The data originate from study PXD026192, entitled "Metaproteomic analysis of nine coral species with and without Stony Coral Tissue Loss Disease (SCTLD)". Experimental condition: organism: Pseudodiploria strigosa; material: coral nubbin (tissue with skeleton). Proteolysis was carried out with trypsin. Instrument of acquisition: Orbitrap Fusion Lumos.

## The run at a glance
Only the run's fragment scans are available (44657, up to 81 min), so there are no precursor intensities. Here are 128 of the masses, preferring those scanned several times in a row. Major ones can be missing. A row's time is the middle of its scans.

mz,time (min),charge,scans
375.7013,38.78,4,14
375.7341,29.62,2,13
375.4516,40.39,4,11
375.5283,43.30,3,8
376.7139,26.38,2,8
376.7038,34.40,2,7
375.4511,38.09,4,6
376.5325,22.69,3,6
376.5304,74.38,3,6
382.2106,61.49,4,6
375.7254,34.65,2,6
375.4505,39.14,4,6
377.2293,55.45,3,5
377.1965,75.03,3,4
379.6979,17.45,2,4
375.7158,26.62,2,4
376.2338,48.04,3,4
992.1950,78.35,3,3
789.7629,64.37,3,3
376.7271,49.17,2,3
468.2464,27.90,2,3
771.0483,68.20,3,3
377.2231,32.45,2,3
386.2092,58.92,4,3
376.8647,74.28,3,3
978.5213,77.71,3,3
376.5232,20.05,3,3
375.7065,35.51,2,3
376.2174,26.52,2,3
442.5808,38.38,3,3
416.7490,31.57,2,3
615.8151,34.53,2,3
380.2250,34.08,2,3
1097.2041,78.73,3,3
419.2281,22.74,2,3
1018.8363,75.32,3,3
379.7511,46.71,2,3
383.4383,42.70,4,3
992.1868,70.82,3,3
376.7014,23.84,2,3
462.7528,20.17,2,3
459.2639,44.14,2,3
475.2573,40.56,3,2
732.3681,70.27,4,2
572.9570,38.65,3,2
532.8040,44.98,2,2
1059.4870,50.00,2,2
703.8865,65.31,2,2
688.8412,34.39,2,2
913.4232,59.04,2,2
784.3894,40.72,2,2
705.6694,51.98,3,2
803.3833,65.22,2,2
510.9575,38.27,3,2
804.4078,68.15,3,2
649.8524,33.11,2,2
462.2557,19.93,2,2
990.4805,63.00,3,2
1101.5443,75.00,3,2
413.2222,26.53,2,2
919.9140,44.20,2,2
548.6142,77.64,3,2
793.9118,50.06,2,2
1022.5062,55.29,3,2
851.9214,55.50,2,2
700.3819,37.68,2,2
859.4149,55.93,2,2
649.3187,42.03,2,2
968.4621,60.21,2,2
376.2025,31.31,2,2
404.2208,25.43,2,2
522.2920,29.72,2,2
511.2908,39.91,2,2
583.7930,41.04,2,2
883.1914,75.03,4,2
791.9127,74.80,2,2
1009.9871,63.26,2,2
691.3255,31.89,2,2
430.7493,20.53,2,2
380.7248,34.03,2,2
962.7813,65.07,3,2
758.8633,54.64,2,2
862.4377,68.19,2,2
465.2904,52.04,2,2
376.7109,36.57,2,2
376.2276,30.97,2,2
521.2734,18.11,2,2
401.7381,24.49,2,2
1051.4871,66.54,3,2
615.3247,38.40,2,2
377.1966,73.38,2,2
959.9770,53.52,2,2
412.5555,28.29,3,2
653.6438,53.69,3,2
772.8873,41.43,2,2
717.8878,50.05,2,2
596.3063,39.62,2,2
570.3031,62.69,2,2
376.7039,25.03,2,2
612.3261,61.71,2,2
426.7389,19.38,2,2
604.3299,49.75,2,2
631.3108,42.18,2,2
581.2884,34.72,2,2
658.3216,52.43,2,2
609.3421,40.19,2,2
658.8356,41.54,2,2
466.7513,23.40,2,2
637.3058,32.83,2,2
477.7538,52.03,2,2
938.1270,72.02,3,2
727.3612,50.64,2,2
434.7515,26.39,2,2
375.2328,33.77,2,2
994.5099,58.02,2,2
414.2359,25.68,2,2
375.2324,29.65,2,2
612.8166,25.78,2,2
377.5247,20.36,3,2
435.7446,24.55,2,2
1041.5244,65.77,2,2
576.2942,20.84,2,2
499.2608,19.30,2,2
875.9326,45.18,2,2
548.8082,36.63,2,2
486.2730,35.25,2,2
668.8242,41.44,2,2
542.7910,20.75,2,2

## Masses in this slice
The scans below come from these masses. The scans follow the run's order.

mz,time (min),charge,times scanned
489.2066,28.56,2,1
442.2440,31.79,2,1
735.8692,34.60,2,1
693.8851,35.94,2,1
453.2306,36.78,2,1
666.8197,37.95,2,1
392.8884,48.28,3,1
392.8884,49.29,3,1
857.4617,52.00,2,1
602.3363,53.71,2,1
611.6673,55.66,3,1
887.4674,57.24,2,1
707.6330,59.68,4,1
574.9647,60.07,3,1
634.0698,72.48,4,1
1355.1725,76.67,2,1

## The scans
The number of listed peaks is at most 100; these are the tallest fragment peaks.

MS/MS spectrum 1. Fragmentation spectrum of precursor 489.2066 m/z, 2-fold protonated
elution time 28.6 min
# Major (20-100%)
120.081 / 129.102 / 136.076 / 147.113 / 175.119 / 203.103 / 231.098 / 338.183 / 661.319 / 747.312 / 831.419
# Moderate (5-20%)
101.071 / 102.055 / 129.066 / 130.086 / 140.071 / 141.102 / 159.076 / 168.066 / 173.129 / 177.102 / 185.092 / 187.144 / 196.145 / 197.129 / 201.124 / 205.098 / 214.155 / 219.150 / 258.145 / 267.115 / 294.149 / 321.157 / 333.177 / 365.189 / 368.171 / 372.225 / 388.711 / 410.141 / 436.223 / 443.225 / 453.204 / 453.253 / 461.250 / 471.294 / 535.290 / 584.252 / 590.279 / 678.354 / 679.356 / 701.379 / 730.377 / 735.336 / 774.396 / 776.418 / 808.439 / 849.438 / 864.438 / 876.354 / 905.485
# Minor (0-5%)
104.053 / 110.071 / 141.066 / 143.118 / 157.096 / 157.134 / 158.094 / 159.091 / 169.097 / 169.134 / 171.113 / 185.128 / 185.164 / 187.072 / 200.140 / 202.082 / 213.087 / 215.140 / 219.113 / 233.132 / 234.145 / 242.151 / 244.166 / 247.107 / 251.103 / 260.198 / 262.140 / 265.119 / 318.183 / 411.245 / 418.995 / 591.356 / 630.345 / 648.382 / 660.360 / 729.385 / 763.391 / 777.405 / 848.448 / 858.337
Proposed peptide: TEYMDYR
Assignment confidence: almost certain
Fragment matches: immonium E = 102.055; immonium M = 104.053; immonium Y = 136.076; y1-NH3 = 158.094; y1 = 175.119; a2 = 203.103; b2-H2O = 213.087; b2 = 231.098; y2-NH3 = 321.157; y2 = 338.183; int YMD = 410.141; y3 = 453.204; y4 = 584.252; y5 = 747.312; y6-H2O = 858.337; y6 = 876.354

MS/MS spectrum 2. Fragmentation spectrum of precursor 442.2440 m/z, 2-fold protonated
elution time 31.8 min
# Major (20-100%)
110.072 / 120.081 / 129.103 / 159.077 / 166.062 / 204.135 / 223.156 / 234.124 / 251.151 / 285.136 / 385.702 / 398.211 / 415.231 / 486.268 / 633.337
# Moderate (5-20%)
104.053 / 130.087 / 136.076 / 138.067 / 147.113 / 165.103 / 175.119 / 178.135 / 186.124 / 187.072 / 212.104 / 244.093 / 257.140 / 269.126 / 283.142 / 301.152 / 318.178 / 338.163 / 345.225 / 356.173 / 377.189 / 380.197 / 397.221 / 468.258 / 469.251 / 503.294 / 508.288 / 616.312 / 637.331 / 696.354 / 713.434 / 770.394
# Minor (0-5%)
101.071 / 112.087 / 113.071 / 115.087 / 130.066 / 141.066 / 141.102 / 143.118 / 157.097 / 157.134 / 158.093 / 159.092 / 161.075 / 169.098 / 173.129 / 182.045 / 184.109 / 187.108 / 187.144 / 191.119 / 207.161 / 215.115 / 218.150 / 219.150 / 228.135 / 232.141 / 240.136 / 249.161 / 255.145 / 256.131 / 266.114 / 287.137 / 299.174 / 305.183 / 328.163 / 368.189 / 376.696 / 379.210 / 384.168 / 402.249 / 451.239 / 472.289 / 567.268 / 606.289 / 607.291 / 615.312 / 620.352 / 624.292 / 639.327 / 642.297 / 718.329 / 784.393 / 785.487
Proposed peptide: IHFAPNGK
Assignment confidence: almost certain
Fragment matches: immonium H = 110.072; immonium F = 120.081; y1-H2O = 129.103; y1-NH3 = 130.087; int AP-CO = 141.102; y1 = 147.113; int AP = 169.098; int PN-CO = 184.109; y2-H2O = 186.124; y2-NH3 = 187.108; y2 = 204.135; int PN = 212.104; a2 = 223.156; b2 = 251.151; int HF-CO = 257.140; int PNG = 269.126; int APN = 283.142; int HF = 285.136; y3-NH3 = 301.152; y3 = 318.178; int HFA = 356.173; y7-NH3²⁺ = 377.189; y7²⁺ = 385.702; y4-H2O = 397.221; y4 = 415.231; y5 = 486.268; y6-NH3 = 616.312; y6 = 633.337; y7 = 770.394

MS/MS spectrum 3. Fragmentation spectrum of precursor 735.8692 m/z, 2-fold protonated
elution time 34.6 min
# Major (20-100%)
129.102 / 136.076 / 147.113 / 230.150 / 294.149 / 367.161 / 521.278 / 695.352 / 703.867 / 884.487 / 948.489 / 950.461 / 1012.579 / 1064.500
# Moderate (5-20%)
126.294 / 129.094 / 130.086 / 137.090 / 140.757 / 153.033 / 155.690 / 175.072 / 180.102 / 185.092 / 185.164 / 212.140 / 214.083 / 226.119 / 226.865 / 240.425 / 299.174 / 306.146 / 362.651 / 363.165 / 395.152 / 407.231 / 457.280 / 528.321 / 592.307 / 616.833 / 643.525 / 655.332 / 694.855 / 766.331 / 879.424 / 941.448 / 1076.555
Proposed peptide: SSGYKDQLANLM(+15.99)K
Assignment confidence: almost certain
Fragment matches: y1-H2O = 129.102; y1-NH3 = 130.086; immonium Y = 136.076; y1 = 147.113; b2 = 175.072; b3-H2O = 214.083; y2-CH4SO = 230.150; y2 = 294.149; a4 = 367.161; b4 = 395.152; y3 = 407.231; y4-CH4SO = 457.280; y4 = 521.278; y5 = 592.307; parent-CH4SO²⁺ = 703.867; b7 = 766.331; b8 = 879.424; y8-CH4SO = 884.487; y8 = 948.489; b9 = 950.461; y9-CH4SO = 1012.579; b10 = 1064.500; y9 = 1076.555

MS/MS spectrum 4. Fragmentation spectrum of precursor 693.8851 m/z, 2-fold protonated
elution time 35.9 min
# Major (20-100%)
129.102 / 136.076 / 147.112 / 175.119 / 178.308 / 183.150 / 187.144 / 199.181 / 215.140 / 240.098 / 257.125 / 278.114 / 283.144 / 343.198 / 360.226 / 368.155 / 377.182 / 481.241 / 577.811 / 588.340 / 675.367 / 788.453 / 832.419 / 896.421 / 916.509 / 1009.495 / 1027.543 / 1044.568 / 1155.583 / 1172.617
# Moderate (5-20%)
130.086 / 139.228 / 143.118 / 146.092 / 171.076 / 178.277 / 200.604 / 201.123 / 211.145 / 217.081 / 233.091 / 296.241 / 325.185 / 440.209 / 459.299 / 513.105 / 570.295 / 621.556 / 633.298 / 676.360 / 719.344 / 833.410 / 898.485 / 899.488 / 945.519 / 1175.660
Proposed peptide: TIQQQISEVNVK
Assignment confidence: almost certain
Fragment matches: y1-H2O = 129.102; y1-NH3 = 130.086; y1 = 147.112; a2 = 187.144; int IS = 201.123; b2 = 215.140; int SE = 217.081; int QQ = 257.125; b3-H2O = 325.185; b3 = 343.198; y3 = 360.226; y4 = 459.299; y10-H2O²⁺ = 577.811; y5 = 588.340; y6 = 675.367; y7 = 788.453; y8-NH3 = 899.488; y8 = 916.509; b9 = 1027.543; y9 = 1044.568; y10 = 1172.617

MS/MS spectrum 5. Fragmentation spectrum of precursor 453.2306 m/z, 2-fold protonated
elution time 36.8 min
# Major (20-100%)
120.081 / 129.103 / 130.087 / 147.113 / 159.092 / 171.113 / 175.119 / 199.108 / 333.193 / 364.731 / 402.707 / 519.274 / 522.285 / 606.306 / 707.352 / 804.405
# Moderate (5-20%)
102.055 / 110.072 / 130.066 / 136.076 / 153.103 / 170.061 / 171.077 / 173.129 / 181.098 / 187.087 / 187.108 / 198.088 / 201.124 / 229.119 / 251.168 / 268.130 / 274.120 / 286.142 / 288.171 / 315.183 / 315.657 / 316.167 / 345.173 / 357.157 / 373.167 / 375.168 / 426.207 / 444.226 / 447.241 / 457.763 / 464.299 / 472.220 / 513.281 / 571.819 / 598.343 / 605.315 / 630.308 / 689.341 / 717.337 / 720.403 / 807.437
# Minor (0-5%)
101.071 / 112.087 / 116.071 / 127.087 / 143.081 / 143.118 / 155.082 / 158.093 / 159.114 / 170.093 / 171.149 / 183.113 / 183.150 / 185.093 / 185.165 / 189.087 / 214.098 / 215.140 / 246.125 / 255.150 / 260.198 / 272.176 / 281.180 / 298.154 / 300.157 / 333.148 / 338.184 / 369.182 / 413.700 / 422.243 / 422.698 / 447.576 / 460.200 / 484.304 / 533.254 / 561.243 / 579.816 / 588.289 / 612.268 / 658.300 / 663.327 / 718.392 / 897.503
Proposed peptide: TPTSWWK
Assignment confidence: almost certain
Fragment matches: y1-H2O = 129.103; y1-NH3 = 130.087; y1 = 147.113; immonium W = 159.092; int TS-H2O = 171.077; a2 = 171.113; b2-H2O = 181.098; int TS = 189.087; b2 = 199.108; int SW-CO = 246.125; int PTS-H2O = 268.130; int SW = 274.120; int PTS = 286.142; b3 = 300.157; y2-H2O = 315.183; y2-NH3 = 316.167; y2 = 333.193; y5-H2O²⁺ = 345.173; int TSW-H2O = 357.157; b4-H2O = 369.182; int WW = 373.167; int TSW = 375.168; y6²⁺ = 402.707; parent-H2O²⁺ = 444.226; int SWW = 460.200; int PTSW = 472.220; y3 = 519.274; y4-H2O = 588.289; y4 = 606.306; int PTSWW = 658.300; y5-H2O = 689.341; y5 = 707.352; y6 = 804.405

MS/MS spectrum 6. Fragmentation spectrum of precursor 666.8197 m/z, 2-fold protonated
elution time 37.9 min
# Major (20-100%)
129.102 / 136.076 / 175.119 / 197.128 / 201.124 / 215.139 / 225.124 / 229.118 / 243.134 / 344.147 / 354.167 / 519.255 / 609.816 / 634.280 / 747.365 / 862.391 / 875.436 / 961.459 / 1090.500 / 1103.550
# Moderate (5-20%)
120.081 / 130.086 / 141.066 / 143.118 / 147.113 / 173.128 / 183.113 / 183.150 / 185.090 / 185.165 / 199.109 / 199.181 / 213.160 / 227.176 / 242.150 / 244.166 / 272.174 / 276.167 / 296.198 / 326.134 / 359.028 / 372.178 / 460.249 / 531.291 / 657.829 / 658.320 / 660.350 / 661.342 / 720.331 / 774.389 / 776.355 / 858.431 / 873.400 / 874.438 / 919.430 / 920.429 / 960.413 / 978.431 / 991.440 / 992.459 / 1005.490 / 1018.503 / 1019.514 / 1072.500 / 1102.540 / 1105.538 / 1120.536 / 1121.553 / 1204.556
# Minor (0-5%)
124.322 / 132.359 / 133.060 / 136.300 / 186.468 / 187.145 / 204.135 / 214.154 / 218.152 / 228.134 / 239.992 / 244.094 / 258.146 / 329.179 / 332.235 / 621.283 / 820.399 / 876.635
Proposed peptide: ELEVDLDNETR
Assignment confidence: almost certain
Fragment matches: y1 = 175.119; int EV-CO = 201.124; a2 = 215.139; b2-H2O = 225.124; int EV = 229.118; b2 = 243.134; int NE = 244.094; y2 = 276.167; int EVD-H2O = 326.134; int EVD = 344.147; b3-H2O = 354.167; b3 = 372.178; y4 = 519.255; y5 = 634.280; y6 = 747.365; y7 = 862.391; y8 = 961.459; y9-H2O = 1072.500; y9 = 1090.500

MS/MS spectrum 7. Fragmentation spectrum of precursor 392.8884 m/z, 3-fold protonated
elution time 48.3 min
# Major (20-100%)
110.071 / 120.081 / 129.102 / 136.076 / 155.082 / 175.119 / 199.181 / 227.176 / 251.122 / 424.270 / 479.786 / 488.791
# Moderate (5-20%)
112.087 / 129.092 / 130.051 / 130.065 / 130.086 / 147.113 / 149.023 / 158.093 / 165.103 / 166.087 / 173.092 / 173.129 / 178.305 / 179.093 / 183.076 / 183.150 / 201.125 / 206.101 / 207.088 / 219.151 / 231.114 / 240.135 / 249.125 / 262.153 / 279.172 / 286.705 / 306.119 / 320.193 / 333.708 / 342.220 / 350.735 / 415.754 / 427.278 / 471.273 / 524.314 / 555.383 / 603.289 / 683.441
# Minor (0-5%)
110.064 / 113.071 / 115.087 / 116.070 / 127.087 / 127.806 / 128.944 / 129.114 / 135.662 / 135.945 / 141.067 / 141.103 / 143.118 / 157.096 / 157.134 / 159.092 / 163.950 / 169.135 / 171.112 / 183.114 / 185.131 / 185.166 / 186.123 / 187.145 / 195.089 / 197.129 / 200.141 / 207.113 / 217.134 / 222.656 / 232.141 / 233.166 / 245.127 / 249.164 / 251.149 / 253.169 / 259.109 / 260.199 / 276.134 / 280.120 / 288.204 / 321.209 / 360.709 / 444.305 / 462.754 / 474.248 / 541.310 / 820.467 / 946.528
Proposed peptide: EAEFQKLRR
Assignment confidence: almost certain
Fragment matches: immonium R-NH3 = 112.087; immonium F = 120.081; immonium R = 129.114; y1-NH3 = 158.093; a2 = 173.092; y1 = 175.119; b2-H2O = 183.076; y3²⁺ = 222.656; y4²⁺ = 286.705; y5-NH3²⁺ = 342.220; y5²⁺ = 350.735; y6-NH3²⁺ = 415.754; y6²⁺ = 424.270; y3-NH3 = 427.278; y3 = 444.305; y7-H2O²⁺ = 479.786; y7²⁺ = 488.791; y8²⁺ = 524.314; y4-NH3 = 555.383; y5-NH3 = 683.441

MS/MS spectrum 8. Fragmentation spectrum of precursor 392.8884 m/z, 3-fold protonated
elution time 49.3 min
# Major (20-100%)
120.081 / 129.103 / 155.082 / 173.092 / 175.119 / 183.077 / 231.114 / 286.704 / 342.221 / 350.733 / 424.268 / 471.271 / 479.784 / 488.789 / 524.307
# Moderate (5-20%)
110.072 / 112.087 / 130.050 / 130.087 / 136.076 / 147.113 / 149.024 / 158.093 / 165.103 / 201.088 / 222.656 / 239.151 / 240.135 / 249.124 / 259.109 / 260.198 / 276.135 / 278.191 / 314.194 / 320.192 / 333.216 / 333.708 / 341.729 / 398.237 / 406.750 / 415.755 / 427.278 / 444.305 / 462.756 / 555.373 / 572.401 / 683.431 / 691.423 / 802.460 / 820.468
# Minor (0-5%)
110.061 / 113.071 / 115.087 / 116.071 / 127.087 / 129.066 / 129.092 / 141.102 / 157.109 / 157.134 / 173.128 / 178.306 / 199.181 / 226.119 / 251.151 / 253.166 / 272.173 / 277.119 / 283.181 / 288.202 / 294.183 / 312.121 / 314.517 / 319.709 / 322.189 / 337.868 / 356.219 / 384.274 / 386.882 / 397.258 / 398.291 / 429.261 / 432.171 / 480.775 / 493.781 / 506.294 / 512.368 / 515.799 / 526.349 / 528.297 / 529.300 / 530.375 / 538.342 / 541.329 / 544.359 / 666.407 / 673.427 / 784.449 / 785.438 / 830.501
Same precursor as scan 7. Recurring here: scan 7's y1, y3, y3²⁺, y4²⁺, y5²⁺, y6²⁺, y7²⁺ and y8²⁺.
Proposed peptide: EAEFQKLRR
Assignment confidence: almost certain
Fragment matches: immonium R-NH3 = 112.087; immonium F = 120.081; y1-H2O = 157.109; y1-NH3 = 158.093; a2 = 173.092; y1 = 175.119; b2-H2O = 183.077; b2 = 201.088; y3²⁺ = 222.656; int EF-CO = 249.124; int EF-H2O = 259.109; int FQ = 276.135; int EF = 277.119; y4-NH3²⁺ = 278.191; y6³⁺ = 283.181; y4²⁺ = 286.704; b3-H2O = 312.121; y2-NH3 = 314.194; y5-NH3²⁺ = 342.221; y5²⁺ = 350.733; parent-H2O³⁺ = 386.882; int KLR = 398.291; y6-NH3²⁺ = 415.755; y6²⁺ = 424.268; y3-NH3 = 427.278; y3 = 444.305; y7-H2O²⁺ = 479.784; y7²⁺ = 488.789; y8-NH3²⁺ = 515.799; y8²⁺ = 524.307; int QKLR = 526.349; y4-NH3 = 555.373; y4 = 572.401; y5-NH3 = 683.431; y6-NH3 = 830.501

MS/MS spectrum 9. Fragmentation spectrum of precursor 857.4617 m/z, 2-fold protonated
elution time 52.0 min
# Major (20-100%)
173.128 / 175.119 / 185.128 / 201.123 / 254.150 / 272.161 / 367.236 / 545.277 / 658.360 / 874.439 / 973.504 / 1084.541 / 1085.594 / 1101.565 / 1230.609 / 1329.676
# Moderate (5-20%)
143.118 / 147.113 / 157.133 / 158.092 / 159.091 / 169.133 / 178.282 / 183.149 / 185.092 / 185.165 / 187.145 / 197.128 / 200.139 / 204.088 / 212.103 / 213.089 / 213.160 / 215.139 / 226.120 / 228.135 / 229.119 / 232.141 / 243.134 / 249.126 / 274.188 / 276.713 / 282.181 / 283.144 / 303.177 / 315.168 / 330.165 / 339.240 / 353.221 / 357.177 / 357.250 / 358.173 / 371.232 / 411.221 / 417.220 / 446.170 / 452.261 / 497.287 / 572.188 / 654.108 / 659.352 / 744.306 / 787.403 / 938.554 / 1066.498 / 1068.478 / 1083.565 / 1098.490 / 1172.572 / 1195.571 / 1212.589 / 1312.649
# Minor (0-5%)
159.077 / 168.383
Proposed peptide: LASIVEQVSELQNAGR
Assignment confidence: almost certain
Fragment matches: a2 = 157.133; y1-NH3 = 158.092; int AS = 159.077; int SI-CO = 173.128; y1 = 175.119; b2 = 185.128; int IV-CO = 185.165; int QV-CO = 200.139; int SI = 201.123; int IV = 213.160; int EL-CO = 215.139; int QV = 228.135; int VE = 229.119; y2 = 232.141; int EL = 243.134; b3-H2O = 254.150; b3 = 272.161; y3 = 303.177; int QVS = 315.168; int SEL = 330.165; int VEQ = 357.177; b4-H2O = 367.236; int ASIV = 371.232; y4 = 417.220; y5 = 545.277; y6 = 658.360; y7 = 787.403; y8 = 874.439; y9 = 973.504; y10-H2O = 1083.565; y10-NH3 = 1084.541; y10 = 1101.565; y11-H2O = 1212.589; y11 = 1230.609; y12-NH3 = 1312.649; y12 = 1329.676

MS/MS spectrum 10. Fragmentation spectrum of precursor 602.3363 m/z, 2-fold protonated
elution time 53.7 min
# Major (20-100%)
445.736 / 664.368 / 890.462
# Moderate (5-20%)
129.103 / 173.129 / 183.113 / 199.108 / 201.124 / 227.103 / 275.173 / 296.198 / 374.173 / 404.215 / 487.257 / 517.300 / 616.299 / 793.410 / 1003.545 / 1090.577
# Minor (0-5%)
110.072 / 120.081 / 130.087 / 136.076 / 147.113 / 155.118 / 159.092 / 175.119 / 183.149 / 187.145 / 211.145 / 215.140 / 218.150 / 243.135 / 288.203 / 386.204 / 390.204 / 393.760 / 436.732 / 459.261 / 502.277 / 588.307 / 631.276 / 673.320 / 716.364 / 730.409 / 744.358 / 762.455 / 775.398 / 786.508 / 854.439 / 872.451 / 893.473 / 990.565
Proposed peptide: LSLPEFIEGAK
Assignment confidence: almost certain
Fragment matches: immonium F = 120.081; y1-H2O = 129.103; y1-NH3 = 130.087; y1 = 147.113; a2 = 173.129; b2-H2O = 183.113; int LP-CO = 183.149; int PE-CO = 199.108; b2 = 201.124; int LP = 211.145; int IE-CO = 215.140; y2 = 218.150; int PE = 227.103; int IE = 243.135; y3 = 275.173; b3-H2O = 296.198; int PEF = 374.173; y4-H2O = 386.204; int EFI = 390.204; y4 = 404.215; y8-H2O²⁺ = 436.732; y8²⁺ = 445.736; int LPEF = 487.257; y9²⁺ = 502.277; y5 = 517.300; int PEFIE = 616.299; y6 = 664.368; int PEFIEG = 673.320; y7-H2O = 775.398; y7 = 793.410; y8-H2O = 872.451; y8 = 890.462; y9 = 1003.545; y10 = 1090.577

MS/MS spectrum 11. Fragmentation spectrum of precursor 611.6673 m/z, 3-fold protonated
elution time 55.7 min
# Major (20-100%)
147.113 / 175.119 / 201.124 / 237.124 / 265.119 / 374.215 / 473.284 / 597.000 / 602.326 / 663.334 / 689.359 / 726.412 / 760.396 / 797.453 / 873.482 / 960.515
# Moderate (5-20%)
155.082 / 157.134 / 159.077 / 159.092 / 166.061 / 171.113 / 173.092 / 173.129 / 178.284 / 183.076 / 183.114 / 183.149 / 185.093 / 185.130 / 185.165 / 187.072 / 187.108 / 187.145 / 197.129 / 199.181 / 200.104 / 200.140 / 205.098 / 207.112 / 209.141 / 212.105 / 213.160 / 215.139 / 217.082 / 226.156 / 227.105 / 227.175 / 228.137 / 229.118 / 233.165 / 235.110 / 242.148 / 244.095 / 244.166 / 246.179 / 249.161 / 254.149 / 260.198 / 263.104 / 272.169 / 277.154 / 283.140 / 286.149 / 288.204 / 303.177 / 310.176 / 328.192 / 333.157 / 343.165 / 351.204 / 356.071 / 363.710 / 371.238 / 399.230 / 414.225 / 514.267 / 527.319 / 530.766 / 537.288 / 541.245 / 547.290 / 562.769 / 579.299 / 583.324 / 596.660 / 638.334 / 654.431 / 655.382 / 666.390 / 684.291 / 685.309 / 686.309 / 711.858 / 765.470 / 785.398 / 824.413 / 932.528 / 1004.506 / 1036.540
Proposed peptide: KADVIQAAYLASEVAQR
Assignment confidence: almost certain
Fragment matches: int LA-CO = 157.134; int AS = 159.077; int VA = 171.113; y1 = 175.119; b2-NH3 = 183.114; int LA = 185.130; int VI-CO = 185.165; int AD = 187.072; int QA = 200.104; b2 = 200.140; int EV-CO = 201.124; int AY-CO = 207.112; int VI = 213.160; int SE = 217.082; int EV = 229.118; int AY = 235.110; int IQ = 242.148; int YL-CO = 249.161; int YL = 277.154; y2-NH3 = 286.149; y2 = 303.177; b6²⁺ = 328.192; b7²⁺ = 363.710; y3 = 374.215; b8²⁺ = 399.230; y4 = 473.284; b5 = 527.319; y5 = 602.326; b6 = 655.382; y6 = 689.359; b7 = 726.412; y7 = 760.396; b8 = 797.453; y8 = 873.482; b9 = 960.515; y9 = 1036.540

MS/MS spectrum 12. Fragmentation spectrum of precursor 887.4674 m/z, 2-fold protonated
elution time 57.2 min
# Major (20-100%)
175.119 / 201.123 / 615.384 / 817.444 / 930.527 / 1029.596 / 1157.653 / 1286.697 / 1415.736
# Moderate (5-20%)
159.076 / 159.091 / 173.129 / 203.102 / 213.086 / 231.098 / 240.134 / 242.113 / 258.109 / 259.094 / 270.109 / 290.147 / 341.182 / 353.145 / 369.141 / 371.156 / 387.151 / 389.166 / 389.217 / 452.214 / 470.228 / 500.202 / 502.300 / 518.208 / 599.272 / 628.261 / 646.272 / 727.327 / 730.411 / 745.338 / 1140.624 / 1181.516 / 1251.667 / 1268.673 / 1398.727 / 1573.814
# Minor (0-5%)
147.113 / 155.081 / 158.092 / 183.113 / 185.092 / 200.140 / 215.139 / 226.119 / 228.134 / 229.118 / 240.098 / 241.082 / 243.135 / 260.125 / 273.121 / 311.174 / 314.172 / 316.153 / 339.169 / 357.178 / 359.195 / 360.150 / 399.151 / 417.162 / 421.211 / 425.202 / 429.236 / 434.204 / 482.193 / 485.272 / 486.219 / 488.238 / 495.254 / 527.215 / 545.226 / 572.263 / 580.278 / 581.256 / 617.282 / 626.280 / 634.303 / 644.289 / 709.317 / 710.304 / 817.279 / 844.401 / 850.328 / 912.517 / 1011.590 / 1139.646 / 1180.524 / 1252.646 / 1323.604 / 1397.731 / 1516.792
Proposed peptide: VTGTEEQVLSDILVDR
Assignment confidence: almost certain
Fragment matches: y1-NH3 = 158.092; int TG = 159.076; a2 = 173.129; y1 = 175.119; b2-H2O = 183.113; int QV-CO = 200.140; b2 = 201.123; int TE-CO = 203.102; int TE-H2O = 213.086; int QV = 228.134; int DI = 229.118; int TE = 231.098; int EQ-H2O = 240.098; b3-H2O = 240.134; int EE-H2O = 241.082; int TGT-H2O = 242.113; int EQ = 258.109; int EE = 259.094; int TGT = 260.125; y2-NH3 = 273.121; y2 = 290.147; int LSD = 316.153; int EQV-H2O = 339.169; b4-H2O = 341.182; int EQV = 357.178; b4 = 359.195; int EEQ-H2O = 369.141; int EEQ = 387.151; int TGTE = 389.166; y3 = 389.217; int GTEE = 417.162; int LSDI = 429.236; b5-H2O = 470.228; y4-NH3 = 485.272; int EEQV = 486.219; b5 = 488.238; y4 = 502.300; b6-H2O = 599.272; y5 = 615.384; b6 = 617.282; b7-H2O = 727.327; y6 = 730.411; b7 = 745.338; y7 = 817.444; b8 = 844.401; y8-H2O = 912.517; y8 = 930.527; y9-H2O = 1011.590; y9 = 1029.596; y10-H2O = 1139.646; y10-NH3 = 1140.624; y10 = 1157.653; y11 = 1286.697; y12-H2O = 1397.731; y12-NH3 = 1398.727; y12 = 1415.736; y13 = 1516.792; y14 = 1573.814

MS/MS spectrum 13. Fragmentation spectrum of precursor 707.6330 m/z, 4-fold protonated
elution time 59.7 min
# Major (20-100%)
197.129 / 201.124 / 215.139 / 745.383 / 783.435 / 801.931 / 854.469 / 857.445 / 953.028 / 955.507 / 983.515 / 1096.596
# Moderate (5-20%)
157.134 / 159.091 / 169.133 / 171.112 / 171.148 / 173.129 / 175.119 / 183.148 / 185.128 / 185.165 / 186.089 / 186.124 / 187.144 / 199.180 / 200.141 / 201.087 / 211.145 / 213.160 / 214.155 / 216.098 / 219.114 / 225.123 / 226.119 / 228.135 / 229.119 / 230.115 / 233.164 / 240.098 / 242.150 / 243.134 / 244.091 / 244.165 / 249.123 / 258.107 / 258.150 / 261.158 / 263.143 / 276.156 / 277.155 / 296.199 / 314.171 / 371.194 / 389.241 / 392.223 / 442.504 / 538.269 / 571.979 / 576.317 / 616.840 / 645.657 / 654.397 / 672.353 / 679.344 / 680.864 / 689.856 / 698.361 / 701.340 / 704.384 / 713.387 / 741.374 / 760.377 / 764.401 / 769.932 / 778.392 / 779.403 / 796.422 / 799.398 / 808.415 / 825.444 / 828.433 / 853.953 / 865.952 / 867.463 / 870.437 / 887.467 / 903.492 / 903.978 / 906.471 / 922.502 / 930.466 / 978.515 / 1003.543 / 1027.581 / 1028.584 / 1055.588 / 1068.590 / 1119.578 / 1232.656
Proposed peptide: LAARLEEAELQIEQLNVKNM(+15.99)QLEK via the M+1 peak
Assignment confidence: almost certain
Fragment matches: a2 = 157.134; b2 = 185.128; y2-H2O = 258.150; y2 = 276.156; int AEL = 314.171; int ELQ = 371.194; y3 = 389.241; b7²⁺ = 392.223; y10²⁺ = 616.840; b6 = 654.397; y11-NH3²⁺ = 672.353; y11²⁺ = 680.864; y12-CH4SO²⁺ = 713.387; y12²⁺ = 745.383; y6-H2O = 760.377; y13-CH4SO²⁺ = 769.932; b7 = 783.435; y13²⁺ = 801.931; b8 = 854.469; y14-NH3²⁺ = 857.445; y14²⁺ = 865.952; y7 = 906.471; y15²⁺ = 922.502; y16-NH3²⁺ = 978.515; b9 = 983.515; y9-CH4SO = 1055.588; b10 = 1096.596; y9 = 1119.578; y10 = 1232.656

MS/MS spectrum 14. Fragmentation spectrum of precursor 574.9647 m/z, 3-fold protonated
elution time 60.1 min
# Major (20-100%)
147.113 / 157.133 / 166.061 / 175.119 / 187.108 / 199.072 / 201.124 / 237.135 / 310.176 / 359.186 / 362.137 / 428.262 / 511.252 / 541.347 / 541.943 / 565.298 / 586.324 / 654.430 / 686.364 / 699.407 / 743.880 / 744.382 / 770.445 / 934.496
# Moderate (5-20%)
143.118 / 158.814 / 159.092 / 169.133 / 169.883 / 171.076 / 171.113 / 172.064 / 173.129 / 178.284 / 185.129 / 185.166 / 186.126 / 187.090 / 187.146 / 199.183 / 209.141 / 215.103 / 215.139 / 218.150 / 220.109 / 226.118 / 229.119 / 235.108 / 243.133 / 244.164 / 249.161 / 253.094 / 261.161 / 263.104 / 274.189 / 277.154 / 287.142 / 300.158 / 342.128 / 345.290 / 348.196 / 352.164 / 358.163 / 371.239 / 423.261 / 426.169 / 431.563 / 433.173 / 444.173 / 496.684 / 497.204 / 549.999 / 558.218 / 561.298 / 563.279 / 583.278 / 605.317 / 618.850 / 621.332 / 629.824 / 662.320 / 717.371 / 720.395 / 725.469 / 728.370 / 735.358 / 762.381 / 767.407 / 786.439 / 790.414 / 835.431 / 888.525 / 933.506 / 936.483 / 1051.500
Proposed peptide: VHDLEIALDEEQRR
Assignment confidence: highly likely
Fragment matches: y1 = 175.119; a2 = 209.141; b2 = 237.135; b3 = 352.164; y5²⁺ = 359.186; y13³⁺ = 541.943; y9²⁺ = 565.298; y10²⁺ = 629.824; y11²⁺ = 686.364; y5 = 717.371; y12²⁺ = 743.880; y12²⁺ M+1 = 744.382

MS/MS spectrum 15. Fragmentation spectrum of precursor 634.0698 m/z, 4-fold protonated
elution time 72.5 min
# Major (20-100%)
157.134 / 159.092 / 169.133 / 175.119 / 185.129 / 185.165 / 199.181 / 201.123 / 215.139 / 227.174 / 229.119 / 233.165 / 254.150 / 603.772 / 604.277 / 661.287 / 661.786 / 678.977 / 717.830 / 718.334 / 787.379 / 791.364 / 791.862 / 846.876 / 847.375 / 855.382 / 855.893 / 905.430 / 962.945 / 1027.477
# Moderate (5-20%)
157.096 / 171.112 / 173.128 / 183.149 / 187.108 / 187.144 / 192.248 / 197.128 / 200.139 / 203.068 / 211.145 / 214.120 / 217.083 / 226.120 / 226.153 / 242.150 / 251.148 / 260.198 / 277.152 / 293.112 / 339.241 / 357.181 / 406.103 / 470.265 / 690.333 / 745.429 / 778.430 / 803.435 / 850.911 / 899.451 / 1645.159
Proposed peptide: GPVLLQDVQFLDEMSHFDRER via the M+2 peak
Assignment confidence: more likely than not
Could also be: GPVLLQDVQ(+0.98)FLDEMSHFDRER via the M+1 peak (less likely)
The 1 Da shift has two readings: isotope or deamidation.
Fragment matches, taking the likeliest candidate: y1 = 175.119; a3 = 226.153; b3 = 254.150; int LLQD = 470.265; y9²⁺ = 603.772; y9²⁺ M+1 = 604.277; y10²⁺ = 661.287; y10²⁺ M+1 = 661.786; y11²⁺ = 717.830; y11²⁺ M+1 = 718.334; y12²⁺ = 791.364; y12²⁺ M+1 = 791.862; y13-NH3²⁺ = 846.876; y13-NH3²⁺ M+1 = 847.375; y13²⁺ = 855.382; b18-H2O²⁺ = 1027.477

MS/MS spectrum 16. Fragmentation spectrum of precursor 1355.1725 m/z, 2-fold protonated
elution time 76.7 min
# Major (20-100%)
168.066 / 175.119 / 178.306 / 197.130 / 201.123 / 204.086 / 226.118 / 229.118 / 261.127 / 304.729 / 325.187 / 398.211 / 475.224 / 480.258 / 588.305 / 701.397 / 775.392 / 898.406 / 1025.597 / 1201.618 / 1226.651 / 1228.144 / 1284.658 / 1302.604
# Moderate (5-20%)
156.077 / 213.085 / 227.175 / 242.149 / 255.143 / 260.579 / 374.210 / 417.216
Proposed peptide: DLVM(+15.99)LLYETSLLSSGFTLDDPQVH
Assignment confidence: highly likely
Fragment matches: y1 = 156.077; a2 = 201.123; b2 = 229.118; y2 = 255.143; int PQV = 325.187; int M(+15.99)LL = 374.210; b4 = 475.224; y4 = 480.258; b5 = 588.305; b6 = 701.397; y12 = 1302.604

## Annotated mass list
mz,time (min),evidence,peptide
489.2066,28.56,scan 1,TEYMDYR
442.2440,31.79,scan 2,IHFAPNGK
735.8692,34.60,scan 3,SSGYKDQLANLM(+15.99)K
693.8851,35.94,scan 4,TIQQQISEVNVK
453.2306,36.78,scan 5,TPTSWWK
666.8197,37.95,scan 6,ELEVDLDNETR
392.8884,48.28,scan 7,EAEFQKLRR
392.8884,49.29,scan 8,EAEFQKLRR
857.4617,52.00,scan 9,LASIVEQVSELQNAGR
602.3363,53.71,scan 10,LSLPEFIEGAK
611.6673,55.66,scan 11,KADVIQAAYLASEVAQR
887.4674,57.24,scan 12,VTGTEEQVLSDILVDR
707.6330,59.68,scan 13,LAARLEEAELQIEQLNVKNM(+15.99)QLEK via the M+1 peak
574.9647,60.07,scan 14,VHDLEIALDEEQRR
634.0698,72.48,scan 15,GPVLLQDVQFLDEMSHFDRER via the M+2 peak (uncertain)
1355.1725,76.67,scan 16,DLVM(+15.99)LLYETSLLSSGFTLDDPQVH